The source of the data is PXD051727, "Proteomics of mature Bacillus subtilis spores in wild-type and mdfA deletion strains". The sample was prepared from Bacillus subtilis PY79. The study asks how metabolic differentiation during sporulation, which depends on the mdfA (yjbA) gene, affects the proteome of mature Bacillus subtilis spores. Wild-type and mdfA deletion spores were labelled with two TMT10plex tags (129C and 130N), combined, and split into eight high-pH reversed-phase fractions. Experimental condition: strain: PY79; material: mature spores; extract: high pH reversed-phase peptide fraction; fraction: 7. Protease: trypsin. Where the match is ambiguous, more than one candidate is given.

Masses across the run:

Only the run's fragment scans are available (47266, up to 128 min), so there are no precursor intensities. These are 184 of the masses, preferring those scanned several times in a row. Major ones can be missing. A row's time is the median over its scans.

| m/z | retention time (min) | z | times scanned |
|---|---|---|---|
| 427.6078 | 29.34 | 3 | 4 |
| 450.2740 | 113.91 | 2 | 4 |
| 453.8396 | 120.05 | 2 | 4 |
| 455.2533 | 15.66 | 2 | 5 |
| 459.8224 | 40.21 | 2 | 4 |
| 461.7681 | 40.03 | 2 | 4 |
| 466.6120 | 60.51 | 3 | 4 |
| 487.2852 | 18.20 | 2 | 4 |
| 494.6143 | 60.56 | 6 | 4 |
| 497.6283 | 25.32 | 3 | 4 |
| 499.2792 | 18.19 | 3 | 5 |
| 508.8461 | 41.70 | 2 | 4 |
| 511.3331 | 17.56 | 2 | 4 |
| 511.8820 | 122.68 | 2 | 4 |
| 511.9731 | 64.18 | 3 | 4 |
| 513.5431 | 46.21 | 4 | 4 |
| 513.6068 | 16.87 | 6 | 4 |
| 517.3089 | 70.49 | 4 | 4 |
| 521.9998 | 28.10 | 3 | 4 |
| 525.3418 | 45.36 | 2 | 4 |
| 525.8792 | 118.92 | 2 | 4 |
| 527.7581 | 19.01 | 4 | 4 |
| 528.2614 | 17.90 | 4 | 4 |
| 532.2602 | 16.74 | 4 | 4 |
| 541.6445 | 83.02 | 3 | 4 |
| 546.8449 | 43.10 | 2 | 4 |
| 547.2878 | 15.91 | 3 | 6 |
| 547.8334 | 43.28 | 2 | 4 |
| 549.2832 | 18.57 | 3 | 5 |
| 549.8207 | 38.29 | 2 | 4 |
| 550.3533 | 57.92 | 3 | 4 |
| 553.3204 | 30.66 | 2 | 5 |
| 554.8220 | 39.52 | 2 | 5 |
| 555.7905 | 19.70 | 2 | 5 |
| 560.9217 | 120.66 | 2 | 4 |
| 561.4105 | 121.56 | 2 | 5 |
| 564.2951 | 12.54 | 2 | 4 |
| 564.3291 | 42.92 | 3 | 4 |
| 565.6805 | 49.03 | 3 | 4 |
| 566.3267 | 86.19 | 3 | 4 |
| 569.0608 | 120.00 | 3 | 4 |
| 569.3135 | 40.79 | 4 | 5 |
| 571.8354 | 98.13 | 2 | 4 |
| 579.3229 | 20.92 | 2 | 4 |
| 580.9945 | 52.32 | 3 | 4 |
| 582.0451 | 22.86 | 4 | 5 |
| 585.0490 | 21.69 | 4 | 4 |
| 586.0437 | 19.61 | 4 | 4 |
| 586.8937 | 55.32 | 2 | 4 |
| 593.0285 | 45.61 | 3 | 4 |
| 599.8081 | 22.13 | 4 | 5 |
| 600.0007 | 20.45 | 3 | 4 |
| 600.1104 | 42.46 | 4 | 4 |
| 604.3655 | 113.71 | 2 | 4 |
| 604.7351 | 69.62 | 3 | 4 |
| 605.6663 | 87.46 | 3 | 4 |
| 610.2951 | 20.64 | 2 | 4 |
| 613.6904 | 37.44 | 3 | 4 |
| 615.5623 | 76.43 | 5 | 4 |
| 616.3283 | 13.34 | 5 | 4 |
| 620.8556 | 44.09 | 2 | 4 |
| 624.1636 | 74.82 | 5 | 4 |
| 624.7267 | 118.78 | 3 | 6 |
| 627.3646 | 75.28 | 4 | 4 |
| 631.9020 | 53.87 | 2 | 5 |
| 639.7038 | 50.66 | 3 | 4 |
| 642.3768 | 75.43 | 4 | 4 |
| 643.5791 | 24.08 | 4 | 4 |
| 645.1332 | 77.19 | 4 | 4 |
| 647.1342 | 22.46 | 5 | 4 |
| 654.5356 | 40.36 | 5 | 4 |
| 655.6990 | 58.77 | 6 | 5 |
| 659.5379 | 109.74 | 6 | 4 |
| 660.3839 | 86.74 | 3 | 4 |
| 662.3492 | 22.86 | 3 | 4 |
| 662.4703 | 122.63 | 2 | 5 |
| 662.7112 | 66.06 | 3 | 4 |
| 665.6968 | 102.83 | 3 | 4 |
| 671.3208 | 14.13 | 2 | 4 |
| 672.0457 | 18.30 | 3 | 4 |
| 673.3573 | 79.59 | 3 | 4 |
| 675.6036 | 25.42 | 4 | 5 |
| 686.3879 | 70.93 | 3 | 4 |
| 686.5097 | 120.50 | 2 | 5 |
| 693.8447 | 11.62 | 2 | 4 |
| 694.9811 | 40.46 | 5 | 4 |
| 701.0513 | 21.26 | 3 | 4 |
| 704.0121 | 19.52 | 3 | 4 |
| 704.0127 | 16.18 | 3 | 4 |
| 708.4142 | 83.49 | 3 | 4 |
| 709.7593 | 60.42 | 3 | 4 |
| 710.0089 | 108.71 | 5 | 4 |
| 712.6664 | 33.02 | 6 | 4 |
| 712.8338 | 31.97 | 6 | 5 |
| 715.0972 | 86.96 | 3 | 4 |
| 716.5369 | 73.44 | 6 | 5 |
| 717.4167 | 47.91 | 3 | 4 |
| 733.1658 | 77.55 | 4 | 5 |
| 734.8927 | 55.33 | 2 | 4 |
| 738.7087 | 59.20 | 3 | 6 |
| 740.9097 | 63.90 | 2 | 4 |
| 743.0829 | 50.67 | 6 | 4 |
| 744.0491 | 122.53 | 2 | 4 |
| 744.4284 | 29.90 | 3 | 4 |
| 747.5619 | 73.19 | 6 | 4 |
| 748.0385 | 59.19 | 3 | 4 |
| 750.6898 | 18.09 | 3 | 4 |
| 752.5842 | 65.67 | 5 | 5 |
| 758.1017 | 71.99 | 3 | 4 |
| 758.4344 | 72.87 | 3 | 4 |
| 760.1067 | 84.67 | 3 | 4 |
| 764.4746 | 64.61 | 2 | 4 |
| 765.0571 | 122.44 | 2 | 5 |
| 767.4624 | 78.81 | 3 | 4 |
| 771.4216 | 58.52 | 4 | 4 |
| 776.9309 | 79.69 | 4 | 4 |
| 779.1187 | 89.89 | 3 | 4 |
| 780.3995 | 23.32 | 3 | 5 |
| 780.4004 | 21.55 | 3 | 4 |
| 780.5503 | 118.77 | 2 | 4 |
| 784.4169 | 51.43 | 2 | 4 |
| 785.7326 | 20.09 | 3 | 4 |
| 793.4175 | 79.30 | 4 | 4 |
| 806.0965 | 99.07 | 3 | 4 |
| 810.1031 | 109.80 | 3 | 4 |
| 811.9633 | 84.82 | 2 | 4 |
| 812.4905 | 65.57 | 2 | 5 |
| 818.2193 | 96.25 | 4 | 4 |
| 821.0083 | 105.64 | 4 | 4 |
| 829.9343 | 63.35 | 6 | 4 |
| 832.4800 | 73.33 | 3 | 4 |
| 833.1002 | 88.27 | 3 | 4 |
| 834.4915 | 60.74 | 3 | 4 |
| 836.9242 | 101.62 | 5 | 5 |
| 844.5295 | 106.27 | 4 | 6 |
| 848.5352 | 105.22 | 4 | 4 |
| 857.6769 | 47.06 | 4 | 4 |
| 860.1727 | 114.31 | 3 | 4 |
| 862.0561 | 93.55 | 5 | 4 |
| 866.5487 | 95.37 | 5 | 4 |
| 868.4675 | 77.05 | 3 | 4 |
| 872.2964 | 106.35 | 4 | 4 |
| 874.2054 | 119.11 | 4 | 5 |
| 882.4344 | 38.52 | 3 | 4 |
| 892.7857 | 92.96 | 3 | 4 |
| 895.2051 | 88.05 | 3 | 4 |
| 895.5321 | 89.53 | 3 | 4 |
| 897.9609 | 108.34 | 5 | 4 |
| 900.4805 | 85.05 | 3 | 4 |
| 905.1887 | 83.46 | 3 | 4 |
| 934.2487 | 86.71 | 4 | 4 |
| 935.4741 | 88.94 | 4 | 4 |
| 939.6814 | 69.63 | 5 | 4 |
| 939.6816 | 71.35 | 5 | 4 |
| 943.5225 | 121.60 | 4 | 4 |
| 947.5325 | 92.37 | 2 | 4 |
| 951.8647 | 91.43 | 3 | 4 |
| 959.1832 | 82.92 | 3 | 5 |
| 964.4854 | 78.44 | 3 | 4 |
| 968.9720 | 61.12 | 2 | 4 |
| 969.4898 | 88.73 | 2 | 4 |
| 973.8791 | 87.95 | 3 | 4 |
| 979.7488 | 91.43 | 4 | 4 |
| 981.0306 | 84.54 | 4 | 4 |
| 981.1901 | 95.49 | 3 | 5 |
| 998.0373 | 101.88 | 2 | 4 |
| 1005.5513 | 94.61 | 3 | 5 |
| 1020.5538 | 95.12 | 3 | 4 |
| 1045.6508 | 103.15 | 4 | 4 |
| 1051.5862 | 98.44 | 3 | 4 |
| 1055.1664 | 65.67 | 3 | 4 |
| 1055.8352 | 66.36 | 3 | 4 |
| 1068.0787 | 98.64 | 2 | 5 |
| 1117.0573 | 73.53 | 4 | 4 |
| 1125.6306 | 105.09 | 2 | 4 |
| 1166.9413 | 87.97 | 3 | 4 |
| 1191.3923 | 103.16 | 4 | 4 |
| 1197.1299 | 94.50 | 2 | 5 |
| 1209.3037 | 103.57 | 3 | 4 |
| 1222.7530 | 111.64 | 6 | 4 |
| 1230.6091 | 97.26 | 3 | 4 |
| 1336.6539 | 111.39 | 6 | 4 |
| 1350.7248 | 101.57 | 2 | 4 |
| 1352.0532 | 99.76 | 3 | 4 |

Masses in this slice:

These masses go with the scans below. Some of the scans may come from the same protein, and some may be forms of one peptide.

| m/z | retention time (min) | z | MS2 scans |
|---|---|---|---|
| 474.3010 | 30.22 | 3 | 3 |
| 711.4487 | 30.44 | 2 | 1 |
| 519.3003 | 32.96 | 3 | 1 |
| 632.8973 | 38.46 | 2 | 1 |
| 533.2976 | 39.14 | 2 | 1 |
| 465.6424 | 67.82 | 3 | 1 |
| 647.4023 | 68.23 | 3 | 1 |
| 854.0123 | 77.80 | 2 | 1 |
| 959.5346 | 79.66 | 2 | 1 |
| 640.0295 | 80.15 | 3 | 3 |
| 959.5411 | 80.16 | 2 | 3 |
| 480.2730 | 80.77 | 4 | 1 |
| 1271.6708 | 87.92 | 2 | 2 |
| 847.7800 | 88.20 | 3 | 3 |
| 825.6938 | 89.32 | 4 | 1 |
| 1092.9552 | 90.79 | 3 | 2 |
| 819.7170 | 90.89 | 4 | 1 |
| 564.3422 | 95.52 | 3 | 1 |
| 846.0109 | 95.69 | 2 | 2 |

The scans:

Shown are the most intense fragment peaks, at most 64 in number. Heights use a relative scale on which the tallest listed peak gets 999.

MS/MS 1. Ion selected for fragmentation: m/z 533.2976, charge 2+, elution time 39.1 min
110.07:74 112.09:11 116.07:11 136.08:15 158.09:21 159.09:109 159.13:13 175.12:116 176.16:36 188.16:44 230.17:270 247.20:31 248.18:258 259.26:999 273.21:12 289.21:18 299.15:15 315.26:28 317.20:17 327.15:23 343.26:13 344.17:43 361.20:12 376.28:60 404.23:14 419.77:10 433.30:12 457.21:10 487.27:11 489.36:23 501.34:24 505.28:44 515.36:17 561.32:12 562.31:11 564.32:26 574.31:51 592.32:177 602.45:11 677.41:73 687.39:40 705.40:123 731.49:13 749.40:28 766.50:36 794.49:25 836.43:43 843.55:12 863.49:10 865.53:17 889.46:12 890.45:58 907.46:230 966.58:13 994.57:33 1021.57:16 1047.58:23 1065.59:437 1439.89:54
Fragment matches: 175.12 y1; 361.20 y2; 561.32 y4; 749.40 y6; 317.20 b1; 404.23 b2; 505.28 b3; 592.32 b4; 705.40 b5; 158.09 y1-NH3; 344.17 y2-NH3; 487.27 b3-H2O; 574.31 b4-H2O; 687.39 b5-H2O; 289.21 a1; 564.32 a4; 677.41 a5; 1065.59 parent; 112.09 imm(R-NH3); 159.09 imm(W); 230.17 tag ion
Likeliest peptide: [TMT6plex]-SSTSLWR 99%

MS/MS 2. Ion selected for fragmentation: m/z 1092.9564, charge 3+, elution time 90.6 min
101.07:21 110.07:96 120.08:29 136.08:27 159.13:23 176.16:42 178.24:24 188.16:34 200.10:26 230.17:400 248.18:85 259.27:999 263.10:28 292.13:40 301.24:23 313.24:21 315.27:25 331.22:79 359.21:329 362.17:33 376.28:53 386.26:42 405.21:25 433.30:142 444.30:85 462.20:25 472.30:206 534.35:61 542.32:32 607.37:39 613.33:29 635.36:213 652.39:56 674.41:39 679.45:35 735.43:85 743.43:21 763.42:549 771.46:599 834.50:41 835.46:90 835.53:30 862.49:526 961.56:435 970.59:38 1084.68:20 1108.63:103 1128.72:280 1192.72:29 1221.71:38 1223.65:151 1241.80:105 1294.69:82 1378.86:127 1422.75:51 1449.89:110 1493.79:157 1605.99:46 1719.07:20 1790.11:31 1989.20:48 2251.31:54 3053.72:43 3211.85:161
Fragment matches: 376.28 y1; 433.30 y2; 534.35 y3; 835.46 y6; 1192.72 y7; 359.21 b1; 472.30 b2; 635.36 b3; 763.42 b4; 862.49 b5; 961.56 b6; 1108.63 b7; 1223.65 b8; 1294.69 b9; 1422.75 b10; 1493.79 b11; 674.41 y5-CH4SO; 771.46 y6-CH4SO; 1128.72 y7-CH4SO; 1241.80 y8-CH4SO; 1378.86 y9-CH4SO; 1605.99 y12-CH4SO; 1719.07 y13-CH4SO; 1790.11 y14-CH4SO; 1989.20 y16-CH4SO; 2251.31 y18-CH4SO; 331.22 a1; 444.30 a2; 607.37 a3; 735.43 a4; 834.50 a5; 200.10 int(AQ); 263.10 int(FD); 292.13 int(YQ); 362.17 int(VFD); 405.21 int(IYQ); 462.20 int(FDAQ); 679.45 int(AHIK[TMT6plex]); 101.07 imm(Q); 110.07 imm(H); 120.08 imm(F); 136.08 imm(Y); 230.17 tag ion
Likeliest peptide: [TMT6plex]-EIYQVVFDAQALGVAHIK[TMT6plex]PGM[Oxidation]TGK[TMT6plex] with an M+1 precursor 70%; [TMT6plex]-EIYQVVFDAQALGVAHIK[TMT6plex]P[Oxidation]GMTGK[TMT6plex] with an M+1 precursor 30%
Too few site-determining ions to place the modification firmly.

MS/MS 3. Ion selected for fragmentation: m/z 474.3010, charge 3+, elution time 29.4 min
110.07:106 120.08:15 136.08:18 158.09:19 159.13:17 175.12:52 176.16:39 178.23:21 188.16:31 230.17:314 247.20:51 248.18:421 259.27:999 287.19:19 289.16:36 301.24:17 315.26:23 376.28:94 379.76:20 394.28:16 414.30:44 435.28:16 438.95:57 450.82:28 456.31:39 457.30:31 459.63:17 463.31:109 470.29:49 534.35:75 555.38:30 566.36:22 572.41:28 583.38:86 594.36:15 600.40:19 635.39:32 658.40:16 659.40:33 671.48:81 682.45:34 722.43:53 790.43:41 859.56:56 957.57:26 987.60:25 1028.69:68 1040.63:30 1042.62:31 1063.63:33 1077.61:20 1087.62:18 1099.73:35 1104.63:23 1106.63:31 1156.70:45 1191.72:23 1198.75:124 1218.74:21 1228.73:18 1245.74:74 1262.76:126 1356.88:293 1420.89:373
Fragment matches: 376.28 y1; 463.31 y2; 534.35 y3; 635.39 y4; 722.43 y5; 600.40 b3; 470.29 b2-NH3; 583.38 b3-NH3; 682.45 b4-NH3; 435.28 b6-H2O++; 572.41 a3; 1420.89 parent; 230.17 tag ion
Likeliest peptide: [TMT6plex]-RTLVSTASK[TMT6plex] 90%

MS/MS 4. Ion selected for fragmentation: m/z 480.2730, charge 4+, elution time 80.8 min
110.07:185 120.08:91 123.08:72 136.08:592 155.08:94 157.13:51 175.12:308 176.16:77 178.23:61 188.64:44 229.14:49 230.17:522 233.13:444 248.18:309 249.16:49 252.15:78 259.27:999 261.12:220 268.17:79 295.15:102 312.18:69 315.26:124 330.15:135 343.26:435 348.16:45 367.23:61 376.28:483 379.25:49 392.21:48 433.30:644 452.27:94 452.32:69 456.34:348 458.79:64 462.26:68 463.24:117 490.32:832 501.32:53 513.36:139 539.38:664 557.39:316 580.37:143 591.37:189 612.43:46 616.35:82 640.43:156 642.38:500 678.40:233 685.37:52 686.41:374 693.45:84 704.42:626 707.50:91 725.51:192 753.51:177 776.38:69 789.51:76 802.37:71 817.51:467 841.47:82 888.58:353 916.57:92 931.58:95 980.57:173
Fragment matches: 376.28 y1; 188.64 y1++; 433.30 y2; 490.32 y3; 591.37 y4; 678.40 y5; 841.47 y6; 343.26 b1; 456.34 b2; 557.39 b3; 704.42 b4; 817.51 b5; 980.57 b6; 539.38 b3-H2O; 640.43 b4-CH4SO; 686.41 b4-H2O; 753.51 b5-CH4SO; 916.57 b6-CH4SO; 315.26 a1; 789.51 a5; 233.13 int(YP-CO); 261.12 int(YP); 330.15 int(PYS-H2O); 348.16 int(PYS); 136.08 imm(Y); 230.17 tag ion
Likeliest peptide: [TMT6plex]-LLTM[Oxidation]LYPYSTGGK[TMT6plex] 99%

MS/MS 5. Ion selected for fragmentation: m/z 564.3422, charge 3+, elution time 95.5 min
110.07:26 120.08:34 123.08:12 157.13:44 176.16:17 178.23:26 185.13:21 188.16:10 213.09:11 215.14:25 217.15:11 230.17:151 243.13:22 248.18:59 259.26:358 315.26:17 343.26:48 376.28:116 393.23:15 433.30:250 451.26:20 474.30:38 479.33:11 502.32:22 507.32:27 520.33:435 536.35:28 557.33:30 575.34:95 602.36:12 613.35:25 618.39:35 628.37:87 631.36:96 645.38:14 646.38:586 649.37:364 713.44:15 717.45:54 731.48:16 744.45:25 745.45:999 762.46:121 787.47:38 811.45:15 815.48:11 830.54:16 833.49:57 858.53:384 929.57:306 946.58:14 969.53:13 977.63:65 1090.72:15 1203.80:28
Fragment matches: 376.28 y1; 433.30 y2; 217.15 y2++; 520.33 y3; 649.37 y4; 762.46 y5; 833.49 y6; 946.58 y7; 343.26 b1; 474.30 b2; 575.34 b3; 646.38 b4; 745.45 b5; 858.53 b6; 929.57 b7; 502.32 y3-H2O; 631.36 y4-H2O; 744.45 y5-H2O; 815.48 y6-H2O; 557.33 b3-H2O; 628.37 b4-H2O; 315.26 a1; 618.39 a4; 717.45 a5; 830.54 a6; 157.13 int(LA-CO); 185.13 int(LA); 215.14 int(IE-CO); 243.13 int(IE); 230.17 tag ion
Likeliest peptide: [TMT6plex]-IMTAVLAIESGK[TMT6plex] 99%

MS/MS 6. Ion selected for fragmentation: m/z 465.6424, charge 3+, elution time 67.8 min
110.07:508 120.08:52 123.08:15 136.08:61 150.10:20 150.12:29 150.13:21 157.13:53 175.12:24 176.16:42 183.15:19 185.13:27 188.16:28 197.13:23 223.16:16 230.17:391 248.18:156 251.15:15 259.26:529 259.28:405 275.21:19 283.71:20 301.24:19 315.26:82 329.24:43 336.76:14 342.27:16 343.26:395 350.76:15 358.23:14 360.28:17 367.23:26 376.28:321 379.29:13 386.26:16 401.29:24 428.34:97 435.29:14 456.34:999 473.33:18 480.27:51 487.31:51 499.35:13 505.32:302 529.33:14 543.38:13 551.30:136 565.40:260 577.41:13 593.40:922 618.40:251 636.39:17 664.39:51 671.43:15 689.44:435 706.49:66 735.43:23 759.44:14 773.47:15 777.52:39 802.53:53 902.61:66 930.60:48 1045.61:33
Fragment matches: 376.28 y1; 505.32 y2; 618.40 y3; 689.44 y4; 802.53 y5; 343.26 b1; 456.34 b2; 593.40 b3; 706.49 b4; 777.52 b5; 487.31 y2-H2O; 671.43 y4-H2O; 315.26 a1; 428.34 a2; 565.40 a3; 157.13 int(IA-CO); 185.13 int(IA); 223.16 int(IH-CO); 251.15 int(IH); 110.07 imm(H); 230.17 tag ion
Likeliest peptide: [TMT6plex]-LIHIALEK[TMT6plex] 99%

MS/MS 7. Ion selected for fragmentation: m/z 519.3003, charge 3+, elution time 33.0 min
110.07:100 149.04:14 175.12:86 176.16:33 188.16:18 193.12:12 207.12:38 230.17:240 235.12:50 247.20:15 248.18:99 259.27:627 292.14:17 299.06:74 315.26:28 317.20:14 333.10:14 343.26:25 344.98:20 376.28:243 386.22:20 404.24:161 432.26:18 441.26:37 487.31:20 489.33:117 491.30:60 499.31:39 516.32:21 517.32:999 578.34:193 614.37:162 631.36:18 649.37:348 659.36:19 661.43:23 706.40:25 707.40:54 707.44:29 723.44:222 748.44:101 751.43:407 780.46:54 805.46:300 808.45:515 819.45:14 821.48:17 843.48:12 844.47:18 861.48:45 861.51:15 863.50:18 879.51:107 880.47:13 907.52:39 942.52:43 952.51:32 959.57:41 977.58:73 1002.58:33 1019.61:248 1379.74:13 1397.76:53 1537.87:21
Fragment matches: 376.28 y1; 491.30 y2; 578.34 y3; 649.37 y4; 748.44 y5; 805.46 y6; 942.52 y7; 317.20 b1; 404.24 b2; 517.32 b3; 614.37 b4; 751.43 b5; 808.45 b6; 907.52 b7; 631.36 y4-H2O; 386.22 b2-H2O; 499.31 b3-H2O; 489.33 a3; 723.44 a5; 780.46 a6; 207.12 int(PH-CO); 235.12 int(PH); 292.14 int(PHG); 110.07 imm(H); 230.17 tag ion
Likeliest peptide: [TMT6plex]-SSLPHGVASDK[TMT6plex] 99%

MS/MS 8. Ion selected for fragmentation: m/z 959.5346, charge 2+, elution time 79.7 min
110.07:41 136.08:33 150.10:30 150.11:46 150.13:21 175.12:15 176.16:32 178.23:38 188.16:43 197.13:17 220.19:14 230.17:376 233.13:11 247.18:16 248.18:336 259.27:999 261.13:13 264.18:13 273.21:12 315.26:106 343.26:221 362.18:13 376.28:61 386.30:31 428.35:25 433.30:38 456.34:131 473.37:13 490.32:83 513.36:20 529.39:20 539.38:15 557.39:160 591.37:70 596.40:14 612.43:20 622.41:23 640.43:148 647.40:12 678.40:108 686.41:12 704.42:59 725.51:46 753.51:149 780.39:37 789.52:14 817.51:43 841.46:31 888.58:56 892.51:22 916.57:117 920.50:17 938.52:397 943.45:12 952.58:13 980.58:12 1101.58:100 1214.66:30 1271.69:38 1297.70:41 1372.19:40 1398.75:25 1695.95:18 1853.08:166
Same neutral mass as scan 4, at another charge. Shared peaks include scan 4's b5, b6, y1, y2, y3, y4, y5 and y6.
Fragment matches: 376.28 y1; 433.30 y2; 490.32 y3; 591.37 y4; 678.40 y5; 841.46 y6; 938.52 y7; 1101.58 y8; 1214.66 y9; 343.26 b1; 456.34 b2; 557.39 b3; 704.42 b4; 817.51 b5; 980.58 b6; 920.50 y7-H2O; 1297.70 y10-CH4SO; 1398.75 y11-CH4SO; 539.38 b3-H2O; 640.43 b4-CH4SO; 686.41 b4-H2O; 753.51 b5-CH4SO; 916.57 b6-CH4SO; 315.26 a1; 428.35 a2; 529.39 a3; 789.52 a5; 952.58 a6; 362.18 int(LTM[Oxidation]); 136.08 imm(Y); 230.17 tag ion
Likeliest peptide: [TMT6plex]-LLTM[Oxidation]LYPYSTGGK[TMT6plex] 90%

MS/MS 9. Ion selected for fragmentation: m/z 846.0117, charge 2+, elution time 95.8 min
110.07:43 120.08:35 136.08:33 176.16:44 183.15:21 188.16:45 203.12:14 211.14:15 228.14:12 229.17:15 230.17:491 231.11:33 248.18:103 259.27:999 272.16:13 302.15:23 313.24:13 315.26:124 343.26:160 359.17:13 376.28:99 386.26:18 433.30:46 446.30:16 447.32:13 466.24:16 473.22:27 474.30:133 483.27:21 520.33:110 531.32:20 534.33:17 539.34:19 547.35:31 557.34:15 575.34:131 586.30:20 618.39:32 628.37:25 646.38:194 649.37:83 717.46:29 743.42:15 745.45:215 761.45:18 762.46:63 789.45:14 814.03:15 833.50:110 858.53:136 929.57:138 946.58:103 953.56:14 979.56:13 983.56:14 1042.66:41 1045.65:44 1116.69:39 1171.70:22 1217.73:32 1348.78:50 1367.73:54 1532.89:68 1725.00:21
Same neutral mass as scan 5, at another charge and at about the same time. Recurring here: scan 5's b7, y1, y2, y3, y4, y5, y6 and y7.
Fragment matches: 376.28 y1; 433.30 y2; 520.33 y3; 649.37 y4; 762.46 y5; 833.50 y6; 946.58 y7; 1045.65 y8; 1116.69 y9; 1217.73 y10; 1348.78 y11; 343.26 b1; 474.30 b2; 575.34 b3; 646.38 b4; 745.45 b5; 858.53 b6; 929.57 b7; 1042.66 b8; 1171.70 b9; 557.34 b3-H2O; 628.37 b4-H2O; 315.26 a1; 446.30 a2; 547.35 a3; 618.39 a4; 717.46 a5; 272.16 int(TAV); 230.17 tag ion
Likeliest peptide: [TMT6plex]-IMTAVLAIESGK[TMT6plex] 99%

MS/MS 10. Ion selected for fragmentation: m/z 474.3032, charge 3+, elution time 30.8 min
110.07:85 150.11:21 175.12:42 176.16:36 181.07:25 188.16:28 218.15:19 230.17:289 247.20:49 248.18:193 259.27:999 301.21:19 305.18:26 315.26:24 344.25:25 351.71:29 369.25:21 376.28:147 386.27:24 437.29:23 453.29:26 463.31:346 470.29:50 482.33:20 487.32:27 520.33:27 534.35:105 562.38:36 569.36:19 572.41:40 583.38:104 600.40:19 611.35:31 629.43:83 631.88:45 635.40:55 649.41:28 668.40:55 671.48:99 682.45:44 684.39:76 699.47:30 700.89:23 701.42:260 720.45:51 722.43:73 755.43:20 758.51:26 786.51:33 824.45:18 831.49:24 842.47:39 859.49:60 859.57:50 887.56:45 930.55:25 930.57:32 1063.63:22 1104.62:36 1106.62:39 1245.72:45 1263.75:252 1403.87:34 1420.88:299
The same precursor as scan 3. The peaks in common include scan 3's b3, y1, y2, y3, y4 and y5.
Fragment matches: 376.28 y1; 463.31 y2; 534.35 y3; 635.40 y4; 722.43 y5; 386.27 b1; 487.32 b2; 600.40 b3; 699.47 b4; 786.51 b5; 887.56 b6; 470.29 b2-NH3; 583.38 b3-NH3; 682.45 b4-NH3; 572.41 a3; 671.48 a4; 758.51 a5; 230.17 tag ion
Likeliest peptide: [TMT6plex]-RTLVSTASK[TMT6plex] 99%

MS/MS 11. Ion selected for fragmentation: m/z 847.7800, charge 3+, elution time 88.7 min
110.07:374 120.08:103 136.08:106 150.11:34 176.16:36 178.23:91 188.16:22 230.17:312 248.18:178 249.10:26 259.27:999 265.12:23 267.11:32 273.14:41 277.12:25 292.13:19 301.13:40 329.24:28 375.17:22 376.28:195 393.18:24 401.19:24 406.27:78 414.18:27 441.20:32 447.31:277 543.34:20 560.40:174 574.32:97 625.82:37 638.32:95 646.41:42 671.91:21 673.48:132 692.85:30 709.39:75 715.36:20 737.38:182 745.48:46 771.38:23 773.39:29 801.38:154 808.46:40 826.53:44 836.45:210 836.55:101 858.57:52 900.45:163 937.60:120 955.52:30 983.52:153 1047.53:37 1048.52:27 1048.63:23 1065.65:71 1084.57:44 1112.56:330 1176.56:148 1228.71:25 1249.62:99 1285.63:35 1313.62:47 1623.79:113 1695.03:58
Fragment matches: 376.28 y1; 447.31 y2; 560.40 y3; 673.48 y4; 836.55 y5; 937.60 y6; 1065.65 y7; 1228.71 y8; 638.32 b3; 801.38 b4; 900.45 b5; 1047.53 b6; 1176.56 b7; 1313.62 b8; 1048.63 y7-NH3; 574.32 b3-CH4SO; 737.38 b4-CH4SO; 836.45 b5-CH4SO; 983.52 b6-CH4SO; 1112.56 b7-CH4SO; 1249.62 b8-CH4SO; 773.39 a4; 1285.63 a8; 375.17 int(YQT-H2O); 393.18 int(YQT); 414.18 int(FEH); 110.07 imm(H); 120.08 imm(F); 136.08 imm(Y); 230.17 tag ion
Likeliest peptide: [TMT6plex]-M[Oxidation]FNYVFEHYQTYLIAK[TMT6plex] 99%

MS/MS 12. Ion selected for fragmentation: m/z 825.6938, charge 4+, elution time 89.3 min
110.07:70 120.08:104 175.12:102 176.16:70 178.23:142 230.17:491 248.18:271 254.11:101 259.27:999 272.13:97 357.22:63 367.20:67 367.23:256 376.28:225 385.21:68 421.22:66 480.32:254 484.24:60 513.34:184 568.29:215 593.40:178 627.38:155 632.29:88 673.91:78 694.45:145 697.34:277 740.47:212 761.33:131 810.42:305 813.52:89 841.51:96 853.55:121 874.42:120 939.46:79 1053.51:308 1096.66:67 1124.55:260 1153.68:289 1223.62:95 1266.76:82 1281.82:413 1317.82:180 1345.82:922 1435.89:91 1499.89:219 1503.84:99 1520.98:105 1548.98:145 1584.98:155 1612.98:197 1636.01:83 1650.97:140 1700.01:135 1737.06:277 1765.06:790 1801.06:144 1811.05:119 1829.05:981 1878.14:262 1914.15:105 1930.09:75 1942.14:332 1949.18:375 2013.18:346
Fragment matches: 175.12 y1; 632.29 y4; 761.33 y5; 874.42 y6; 367.23 b1; 480.32 b2; 593.40 b3; 694.45 b4; 1345.82 b7; 1499.89 b9; 1612.98 b10; 1700.01 b11; 1829.05 b12; 1942.14 b13; 2013.18 b14; 421.22 y3-CH4SO; 568.29 y4-CH4SO; 697.34 y5-CH4SO; 810.42 y6-CH4SO; 939.46 y7-CH4SO; 1053.51 y8-CH4SO; 1124.55 y9-CH4SO; 1223.62 y10-CH4SO; 1281.82 b7-CH4SO; 1435.89 b9-CH4SO; 1548.98 b10-CH4SO; 1636.01 b11-CH4SO; 1765.06 b12-CH4SO; 1811.05 b12-H2O; 1878.14 b13-CH4SO; 1949.18 b14-CH4SO; 1317.82 a7; 1584.98 a10; 1801.06 a12; 1914.15 a13; 484.24 int(PGISE); 110.07 imm(H); 120.08 imm(F); 230.17 tag ion
Likeliest peptide: [TMT6plex]-HILTFM[Oxidation]K[TMT6plex]PGISEIAVANELEFYM[Oxidation]R 99%

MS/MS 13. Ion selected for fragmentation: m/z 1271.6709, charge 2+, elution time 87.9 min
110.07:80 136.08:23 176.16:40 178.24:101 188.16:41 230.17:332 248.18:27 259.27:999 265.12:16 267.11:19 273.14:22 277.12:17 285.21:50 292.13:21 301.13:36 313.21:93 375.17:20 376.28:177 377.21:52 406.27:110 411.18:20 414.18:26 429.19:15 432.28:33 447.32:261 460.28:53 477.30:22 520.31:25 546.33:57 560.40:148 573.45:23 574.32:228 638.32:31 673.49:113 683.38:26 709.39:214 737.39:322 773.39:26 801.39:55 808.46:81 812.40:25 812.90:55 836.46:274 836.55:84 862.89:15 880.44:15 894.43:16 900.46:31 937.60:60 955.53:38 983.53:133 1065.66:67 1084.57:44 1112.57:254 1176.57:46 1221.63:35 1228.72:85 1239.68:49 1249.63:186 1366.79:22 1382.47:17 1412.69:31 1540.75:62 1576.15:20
Fragment matches: 376.28 y1; 447.32 y2; 560.40 y3; 673.49 y4; 836.55 y5; 937.60 y6; 1065.66 y7; 1228.72 y8; 377.21 b1; 638.32 b3; 801.39 b4; 900.46 b5; 1176.57 b7; 460.28 b2-CH4SO; 574.32 b3-CH4SO; 737.39 b4-CH4SO; 836.46 b5-CH4SO; 983.53 b6-CH4SO; 1112.57 b7-CH4SO; 1249.63 b8-CH4SO; 1412.69 b9-CH4SO; 1540.75 b10-CH4SO; 773.39 a4; 414.18 int(FEH); 429.19 int(HYQ); 110.07 imm(H); 136.08 imm(Y); 230.17 tag ion
Likeliest peptide: [TMT6plex]-M[Oxidation]FNYVFEHYQTYLIAK[TMT6plex] with an M+1 precursor 99%

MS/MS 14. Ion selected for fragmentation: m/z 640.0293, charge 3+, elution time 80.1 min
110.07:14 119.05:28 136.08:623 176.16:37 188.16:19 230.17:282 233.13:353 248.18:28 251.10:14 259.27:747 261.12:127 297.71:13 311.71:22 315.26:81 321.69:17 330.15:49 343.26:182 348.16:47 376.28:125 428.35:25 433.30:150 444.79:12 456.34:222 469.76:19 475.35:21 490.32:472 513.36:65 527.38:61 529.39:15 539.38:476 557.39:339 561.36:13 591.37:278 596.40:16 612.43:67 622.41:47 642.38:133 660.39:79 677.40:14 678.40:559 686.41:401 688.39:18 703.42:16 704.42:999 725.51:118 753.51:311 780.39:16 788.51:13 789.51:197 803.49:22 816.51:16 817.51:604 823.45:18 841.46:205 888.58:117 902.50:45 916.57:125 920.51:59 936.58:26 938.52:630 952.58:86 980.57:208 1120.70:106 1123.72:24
The same neutral mass as scan 4, in a different charge state. Shared peaks include scan 4's b5, b6, y1, y2, y3, y4, y5 and y6.
Fragment matches: 376.28 y1; 433.30 y2; 490.32 y3; 591.37 y4; 678.40 y5; 841.46 y6; 938.52 y7; 469.76 y7++; 343.26 b1; 456.34 b2; 557.39 b3; 704.42 b4; 817.51 b5; 980.57 b6; 660.39 y5-H2O; 823.45 y6-H2O; 920.51 y7-H2O; 539.38 b3-H2O; 686.41 b4-H2O; 753.51 b5-CH4SO; 916.57 b6-CH4SO; 315.26 a1; 428.35 a2; 529.39 a3; 789.51 a5; 952.58 a6; 233.13 int(YP-CO); 251.10 int(YS); 261.12 int(YP); 330.15 int(PYS-H2O); 348.16 int(PYS); 136.08 imm(Y); 230.17 tag ion
Likeliest peptide: [TMT6plex]-LLTM[Oxidation]LYPYSTGGK[TMT6plex] 99%

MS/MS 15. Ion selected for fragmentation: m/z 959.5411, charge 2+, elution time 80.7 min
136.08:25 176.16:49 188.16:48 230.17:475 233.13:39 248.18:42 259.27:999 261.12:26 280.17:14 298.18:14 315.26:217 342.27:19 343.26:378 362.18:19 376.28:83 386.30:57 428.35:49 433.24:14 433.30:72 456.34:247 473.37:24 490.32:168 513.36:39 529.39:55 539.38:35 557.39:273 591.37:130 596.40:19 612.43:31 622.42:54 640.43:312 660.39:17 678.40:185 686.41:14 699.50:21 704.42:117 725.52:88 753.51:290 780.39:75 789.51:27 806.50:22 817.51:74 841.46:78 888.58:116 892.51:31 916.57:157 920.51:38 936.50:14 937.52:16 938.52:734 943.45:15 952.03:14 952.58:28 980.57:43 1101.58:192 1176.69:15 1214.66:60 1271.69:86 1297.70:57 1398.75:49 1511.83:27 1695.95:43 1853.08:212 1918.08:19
The same neutral mass as scan 14, in a different charge state. The peaks in common include scan 14's b6, y1, y2, y3, y4, y5, y6 and y7.
Fragment matches: 376.28 y1; 433.30 y2; 490.32 y3; 591.37 y4; 678.40 y5; 841.46 y6; 938.52 y7; 1101.58 y8; 1214.66 y9; 343.26 b1; 456.34 b2; 557.39 b3; 704.42 b4; 817.51 b5; 980.57 b6; 660.39 y5-H2O; 920.51 y7-H2O; 1297.70 y10-CH4SO; 1398.75 y11-CH4SO; 1511.83 y12-CH4SO; 539.38 b3-H2O; 640.43 b4-CH4SO; 686.41 b4-H2O; 753.51 b5-CH4SO; 916.57 b6-CH4SO; 1176.69 b8-CH4SO; 315.26 a1; 428.35 a2; 529.39 a3; 789.51 a5; 952.58 a6; 1918.08 parent; 233.13 int(YP-CO); 261.12 int(YP); 362.18 int(LTM[Oxidation]); 136.08 imm(Y); 230.17 tag ion
Likeliest peptide: [TMT6plex]-LLTM[Oxidation]LYPYSTGGK[TMT6plex] 99%

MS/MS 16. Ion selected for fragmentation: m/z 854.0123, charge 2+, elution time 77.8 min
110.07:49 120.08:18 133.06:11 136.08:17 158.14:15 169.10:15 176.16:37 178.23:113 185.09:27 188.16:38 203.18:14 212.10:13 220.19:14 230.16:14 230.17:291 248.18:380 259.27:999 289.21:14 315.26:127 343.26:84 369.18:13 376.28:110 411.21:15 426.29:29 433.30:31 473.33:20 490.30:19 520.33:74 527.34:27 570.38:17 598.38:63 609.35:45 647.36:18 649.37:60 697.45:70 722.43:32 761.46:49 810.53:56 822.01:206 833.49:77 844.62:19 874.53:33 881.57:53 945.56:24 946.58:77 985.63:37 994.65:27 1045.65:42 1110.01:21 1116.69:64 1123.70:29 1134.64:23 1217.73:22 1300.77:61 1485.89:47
Relative to scan 9, the neutral mass is about 16.00 Da heavier. Recurring here: scan 9's y2, y3, y4, y6, y7, y8, y9 and y10. Moved by the same mass: that scan's b2 to 490.30, b6 to 874.53, b7 to 945.56.
Fragment matches: 376.28 y1; 433.30 y2; 520.33 y3; 649.37 y4; 833.49 y6; 946.58 y7; 1045.65 y8; 1116.69 y9; 1217.73 y10; 343.26 b1; 490.30 b2; 874.53 b6; 945.56 b7; 1300.77 y11-CH4SO; 426.29 b2-CH4SO; 527.34 b3-CH4SO; 598.38 b4-CH4SO; 697.45 b5-CH4SO; 810.53 b6-CH4SO; 881.57 b7-CH4SO; 994.65 b8-CH4SO; 1123.70 b9-CH4SO; 315.26 a1; 822.01 parent-CH4SO++; 230.17 tag ion
Likeliest peptide: [TMT6plex]-IM[Oxidation]TAVLAIESGK[TMT6plex] 99%

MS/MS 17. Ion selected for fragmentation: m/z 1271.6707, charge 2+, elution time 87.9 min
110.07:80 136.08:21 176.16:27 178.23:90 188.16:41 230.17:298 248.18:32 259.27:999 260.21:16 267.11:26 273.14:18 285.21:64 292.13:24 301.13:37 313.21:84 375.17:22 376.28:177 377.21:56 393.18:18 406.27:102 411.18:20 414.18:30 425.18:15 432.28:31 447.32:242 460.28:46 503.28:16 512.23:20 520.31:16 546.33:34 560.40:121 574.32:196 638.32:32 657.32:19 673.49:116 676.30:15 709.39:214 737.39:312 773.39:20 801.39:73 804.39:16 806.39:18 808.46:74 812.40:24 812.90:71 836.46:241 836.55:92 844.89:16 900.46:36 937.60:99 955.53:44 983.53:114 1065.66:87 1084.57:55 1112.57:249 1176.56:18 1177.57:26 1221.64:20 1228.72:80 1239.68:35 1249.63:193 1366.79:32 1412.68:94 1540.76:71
Fragment matches: 376.28 y1; 447.32 y2; 560.40 y3; 673.49 y4; 836.55 y5; 937.60 y6; 1065.66 y7; 1228.72 y8; 377.21 b1; 638.32 b3; 801.39 b4; 900.46 b5; 657.32 b8++; 460.28 b2-CH4SO; 574.32 b3-CH4SO; 737.39 b4-CH4SO; 836.46 b5-CH4SO; 983.53 b6-CH4SO; 1112.57 b7-CH4SO; 1249.63 b8-CH4SO; 1540.76 b10-CH4SO; 844.89 b11-NH3++; 773.39 a4; 375.17 int(YQT-H2O); 393.18 int(YQT); 414.18 int(FEH); 425.18 int(FNY); 110.07 imm(H); 136.08 imm(Y); 230.17 tag ion
Likeliest peptide: [TMT6plex]-M[Oxidation]FNYVFEHYQTYLIAK[TMT6plex] with an M+1 precursor 99%

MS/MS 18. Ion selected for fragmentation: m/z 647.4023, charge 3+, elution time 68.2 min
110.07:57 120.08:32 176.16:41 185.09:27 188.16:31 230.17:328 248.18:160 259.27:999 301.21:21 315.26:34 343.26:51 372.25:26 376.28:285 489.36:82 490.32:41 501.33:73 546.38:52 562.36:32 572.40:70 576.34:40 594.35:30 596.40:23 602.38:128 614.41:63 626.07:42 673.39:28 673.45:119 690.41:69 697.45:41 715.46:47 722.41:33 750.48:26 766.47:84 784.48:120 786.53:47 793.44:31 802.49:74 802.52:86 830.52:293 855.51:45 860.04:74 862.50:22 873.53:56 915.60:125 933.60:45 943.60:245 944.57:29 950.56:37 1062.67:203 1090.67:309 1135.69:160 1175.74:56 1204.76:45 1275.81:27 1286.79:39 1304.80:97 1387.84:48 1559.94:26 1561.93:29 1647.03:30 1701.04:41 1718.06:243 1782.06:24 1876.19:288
Fragment matches: 376.28 y1; 489.36 y2; 830.52 b3; 943.60 b4; 1090.67 b5; 602.38 b6++; 1304.80 b7; 572.40 y3-CH4SO; 673.45 y4-CH4SO; 786.53 y5-CH4SO; 933.60 y6-CH4SO; 1286.79 b7-H2O; 1387.84 b8-CH4SO; 802.52 a3; 915.60 a4; 1062.67 a5; 626.07 parent-CH4SO+++; 120.08 imm(F); 230.17 tag ion
Likeliest peptide: [TMT6plex]-NK[TMT6plex]EIFITM[Oxidation]LK[TMT6plex] 50%; [TMT6plex]-NK[TMT6plex]EIFLTM[Oxidation]LK[TMT6plex] 50%
The I/L forms fit the peaks equally well.

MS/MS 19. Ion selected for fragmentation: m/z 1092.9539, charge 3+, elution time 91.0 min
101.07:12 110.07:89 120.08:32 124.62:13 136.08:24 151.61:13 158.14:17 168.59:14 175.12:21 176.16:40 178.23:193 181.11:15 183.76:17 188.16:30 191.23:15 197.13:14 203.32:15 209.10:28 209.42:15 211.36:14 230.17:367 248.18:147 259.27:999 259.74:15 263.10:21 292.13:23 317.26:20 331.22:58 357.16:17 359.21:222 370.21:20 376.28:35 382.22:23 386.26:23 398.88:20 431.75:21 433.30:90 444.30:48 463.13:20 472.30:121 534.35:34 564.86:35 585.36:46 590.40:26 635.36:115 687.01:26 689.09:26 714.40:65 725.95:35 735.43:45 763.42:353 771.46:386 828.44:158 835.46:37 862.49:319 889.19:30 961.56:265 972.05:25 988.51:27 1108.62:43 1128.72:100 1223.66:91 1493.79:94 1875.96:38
Fragment matches: 376.28 y1; 433.30 y2; 534.35 y3; 835.46 y6; 359.21 b1; 472.30 b2; 635.36 b3; 763.42 b4; 862.49 b5; 961.56 b6; 1108.62 b7; 1223.66 b8; 1493.79 b11; 771.46 y6-CH4SO; 1128.72 y7-CH4SO; 331.22 a1; 444.30 a2; 735.43 a4; 370.21 int(QALG); 101.07 imm(Q); 110.07 imm(H); 120.08 imm(F); 136.08 imm(Y); 230.17 tag ion
Likeliest peptide: [TMT6plex]-EIYQVVFDAQALGVAHIK[TMT6plex]PGM[Oxidation]TGK[TMT6plex] with an M+1 precursor 70%; [TMT6plex]-EIYQVVFDAQALGVAHIK[TMT6plex]P[Oxidation]GMTGK[TMT6plex] with an M+1 precursor 25%
Too few site-determining ions to place the modification firmly.

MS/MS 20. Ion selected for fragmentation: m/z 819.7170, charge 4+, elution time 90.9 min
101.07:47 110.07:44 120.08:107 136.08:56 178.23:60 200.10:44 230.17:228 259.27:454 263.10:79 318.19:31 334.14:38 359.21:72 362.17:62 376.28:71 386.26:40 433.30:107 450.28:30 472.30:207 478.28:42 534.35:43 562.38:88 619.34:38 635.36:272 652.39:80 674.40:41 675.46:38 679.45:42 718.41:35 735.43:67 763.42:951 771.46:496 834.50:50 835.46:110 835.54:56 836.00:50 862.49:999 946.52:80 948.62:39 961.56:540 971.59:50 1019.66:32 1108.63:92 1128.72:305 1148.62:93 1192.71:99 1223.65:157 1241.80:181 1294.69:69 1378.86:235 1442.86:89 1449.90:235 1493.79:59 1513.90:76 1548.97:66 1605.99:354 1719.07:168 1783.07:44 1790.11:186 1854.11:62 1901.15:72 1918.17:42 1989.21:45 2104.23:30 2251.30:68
Fragment matches: 376.28 y1; 433.30 y2; 534.35 y3; 835.46 y6; 1192.71 y7; 1442.86 y9; 1513.90 y10; 1783.07 y13; 1854.11 y14; 359.21 b1; 472.30 b2; 635.36 b3; 763.42 b4; 862.49 b5; 961.56 b6; 1108.63 b7; 1223.65 b8; 1294.69 b9; 1493.79 b11; 674.40 y5-CH4SO; 771.46 y6-CH4SO; 1128.72 y7-CH4SO; 1241.80 y8-CH4SO; 1378.86 y9-CH4SO; 1449.90 y10-CH4SO; 1548.97 y11-CH4SO; 1605.99 y12-CH4SO; 1719.07 y13-CH4SO; 1790.11 y14-CH4SO; 1918.17 y15-CH4SO; 1989.21 y16-CH4SO; 2104.23 y17-CH4SO; 2251.30 y18-CH4SO; 735.43 a4; 834.50 a5; 200.10 int(AQ); 263.10 int(FD); 334.14 int(FDA); 362.17 int(VFD); 679.45 int(AHIK[TMT6plex]); 101.07 imm(Q); 110.07 imm(H); 120.08 imm(F); 136.08 imm(Y); 230.17 tag ion
Likeliest peptide: [TMT6plex]-EIYQVVFDAQALGVAHIK[TMT6plex]PGM[Oxidation]TGK[TMT6plex] 99%

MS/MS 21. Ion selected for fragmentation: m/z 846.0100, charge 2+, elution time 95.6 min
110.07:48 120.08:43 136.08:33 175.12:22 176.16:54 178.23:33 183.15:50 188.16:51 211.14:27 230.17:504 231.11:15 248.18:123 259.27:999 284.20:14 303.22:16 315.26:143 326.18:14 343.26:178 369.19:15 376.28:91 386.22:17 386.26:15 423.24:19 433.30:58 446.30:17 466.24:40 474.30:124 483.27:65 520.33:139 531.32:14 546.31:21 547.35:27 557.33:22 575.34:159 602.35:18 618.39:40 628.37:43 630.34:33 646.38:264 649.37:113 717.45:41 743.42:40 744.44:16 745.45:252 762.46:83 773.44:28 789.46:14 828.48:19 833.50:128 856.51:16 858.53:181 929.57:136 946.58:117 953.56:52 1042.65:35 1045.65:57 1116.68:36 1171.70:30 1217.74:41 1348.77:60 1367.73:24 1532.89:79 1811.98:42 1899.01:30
Same neutral mass as scan 5, at another charge and at about the same time. Recurring here: scan 5's b7, y1, y2, y3, y4, y5, y6 and y7.
Fragment matches: 376.28 y1; 433.30 y2; 520.33 y3; 649.37 y4; 762.46 y5; 833.50 y6; 946.58 y7; 1045.65 y8; 1116.68 y9; 1217.74 y10; 1348.77 y11; 343.26 b1; 474.30 b2; 575.34 b3; 646.38 b4; 745.45 b5; 858.53 b6; 929.57 b7; 1042.65 b8; 1171.70 b9; 557.33 b3-H2O; 628.37 b4-H2O; 315.26 a1; 446.30 a2; 547.35 a3; 618.39 a4; 717.45 a5; 284.20 int(AVL); 230.17 tag ion
Likeliest peptide: [TMT6plex]-IMTAVLAIESGK[TMT6plex] 99%

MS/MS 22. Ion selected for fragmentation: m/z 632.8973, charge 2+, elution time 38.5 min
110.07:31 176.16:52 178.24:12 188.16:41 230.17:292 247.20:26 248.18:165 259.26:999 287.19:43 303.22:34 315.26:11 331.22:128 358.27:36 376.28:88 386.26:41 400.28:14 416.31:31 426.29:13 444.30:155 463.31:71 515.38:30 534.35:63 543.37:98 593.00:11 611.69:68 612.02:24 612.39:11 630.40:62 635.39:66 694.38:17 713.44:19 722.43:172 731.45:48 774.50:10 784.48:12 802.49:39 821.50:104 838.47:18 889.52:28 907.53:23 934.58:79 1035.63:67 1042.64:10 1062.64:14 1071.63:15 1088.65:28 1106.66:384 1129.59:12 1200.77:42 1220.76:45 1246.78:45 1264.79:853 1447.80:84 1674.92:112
Relative to scan 3, the neutral mass is about 156.10 Da lighter. Recurring here: that scan's y1, y2, y3, y4 and y5. Moved by the same mass: that scan's b3 to 444.30 (b2 here).
Fragment matches: 376.28 y1; 463.31 y2; 534.35 y3; 635.39 y4; 722.43 y5; 821.50 y6; 934.58 y7; 331.22 b1; 444.30 b2; 543.37 b3; 630.40 b4; 731.45 b5; 802.49 b6; 889.52 b7; 358.27 y1-H2O; 426.29 b2-H2O; 612.39 b4-H2O; 713.44 b5-H2O; 784.48 b6-H2O; 303.22 a1; 416.31 a2; 515.38 a3; 774.50 a6; 1264.79 parent; 230.17 tag ion
Likeliest peptide: [TMT6plex]-TLVSTASK[TMT6plex] 99%

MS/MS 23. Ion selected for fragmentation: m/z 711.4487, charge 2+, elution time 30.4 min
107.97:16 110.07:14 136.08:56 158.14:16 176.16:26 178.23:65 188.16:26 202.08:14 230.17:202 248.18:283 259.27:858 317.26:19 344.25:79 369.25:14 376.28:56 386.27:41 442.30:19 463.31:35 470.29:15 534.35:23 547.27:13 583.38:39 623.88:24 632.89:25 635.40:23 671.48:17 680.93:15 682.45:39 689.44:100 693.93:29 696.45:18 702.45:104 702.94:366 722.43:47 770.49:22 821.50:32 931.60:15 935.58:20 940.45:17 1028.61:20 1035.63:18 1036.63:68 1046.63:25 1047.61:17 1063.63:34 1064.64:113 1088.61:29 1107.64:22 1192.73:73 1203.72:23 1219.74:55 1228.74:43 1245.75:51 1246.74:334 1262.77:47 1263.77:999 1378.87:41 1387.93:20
Fragment matches: 376.28 y1; 463.31 y2; 534.35 y3; 635.40 y4; 722.43 y5; 821.50 y6; 1035.63 y8; 386.27 b1; 470.29 b2-NH3; 583.38 b3-NH3; 682.45 b4-NH3; 1028.61 b8-NH3; 230.17 tag ion; 1036.63 y8 M+1
Likeliest peptide: [TMT6plex]-RTLVSTASK[TMT6plex] with an M+1 precursor 90%

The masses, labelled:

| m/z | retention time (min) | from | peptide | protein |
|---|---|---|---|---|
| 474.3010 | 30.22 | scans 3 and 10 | [TMT6plex]-RTLVSTASK[TMT6plex] | dacB |
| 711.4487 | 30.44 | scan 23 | [TMT6plex]-RTLVSTASK[TMT6plex] with an M+1 precursor | dacB |
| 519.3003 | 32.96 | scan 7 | [TMT6plex]-SSLPHGVASDK[TMT6plex] | yqhT |
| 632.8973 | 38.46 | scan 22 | [TMT6plex]-TLVSTASK[TMT6plex] | dacB |
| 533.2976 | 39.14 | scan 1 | [TMT6plex]-SSTSLWR | yjbE |
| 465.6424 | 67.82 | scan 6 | [TMT6plex]-LIHIALEK[TMT6plex] | yjbE |
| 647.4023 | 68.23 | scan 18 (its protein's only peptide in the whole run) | [TMT6plex]-NK[TMT6plex]EIFITM[Oxidation]LK[TMT6plex] (I or L uncertain) | cysL (rests on one peptide) |
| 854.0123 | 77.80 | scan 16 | [TMT6plex]-IM[Oxidation]TAVLAIESGK[TMT6plex] | dacB |
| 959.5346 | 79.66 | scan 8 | [TMT6plex]-LLTM[Oxidation]LYPYSTGGK[TMT6plex] | dacB |
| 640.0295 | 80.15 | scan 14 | [TMT6plex]-LLTM[Oxidation]LYPYSTGGK[TMT6plex] | dacB |
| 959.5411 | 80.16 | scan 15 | [TMT6plex]-LLTM[Oxidation]LYPYSTGGK[TMT6plex] | dacB |
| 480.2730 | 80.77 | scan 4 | [TMT6plex]-LLTM[Oxidation]LYPYSTGGK[TMT6plex] | dacB |
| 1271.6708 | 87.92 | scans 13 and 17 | [TMT6plex]-M[Oxidation]FNYVFEHYQTYLIAK[TMT6plex] with an M+1 precursor | dacB |
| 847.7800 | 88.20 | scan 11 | [TMT6plex]-M[Oxidation]FNYVFEHYQTYLIAK[TMT6plex] | dacB |
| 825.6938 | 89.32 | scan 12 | [TMT6plex]-HILTFM[Oxidation]K[TMT6plex]PGISEIAVANELEFYM[Oxidation]R | yqhT |
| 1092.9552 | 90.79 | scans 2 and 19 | [TMT6plex]-EIYQVVFDAQALGVAHIK[TMT6plex]PGM[Oxidation]TGK[TMT6plex] with an M+1 precursor (site uncertain) | yqhT |
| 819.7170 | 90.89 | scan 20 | [TMT6plex]-EIYQVVFDAQALGVAHIK[TMT6plex]PGM[Oxidation]TGK[TMT6plex] | yqhT |
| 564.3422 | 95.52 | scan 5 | [TMT6plex]-IMTAVLAIESGK[TMT6plex] | dacB |
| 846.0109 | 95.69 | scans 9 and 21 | [TMT6plex]-IMTAVLAIESGK[TMT6plex] | dacB |

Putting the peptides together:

- Scans 1 and 6: 2 peptides of Uncharacterized membrane protein YjbE (yjbE, O31603). These scans cover residues 97-103 and 151-158 of its 218 residues.
- Scans 2, 7, 12, 19 and 20: 3 peptides of Uncharacterized peptidase YqhT (yqhT, P54518). These scans cover residues 149-172, 191-201 and 239-262 of its 353 residues.
- Scans 3, 4, 5, 8, 9, 10, 11, 13, 14, 15, 16, 17, 21, 22 and 23: 5 peptides of D-alanyl-D-alanine carboxypeptidase DacB (dacB, P35150). These scans cover residues 64-75, 208-220, 229-237 and 259-274 of its 382 residues.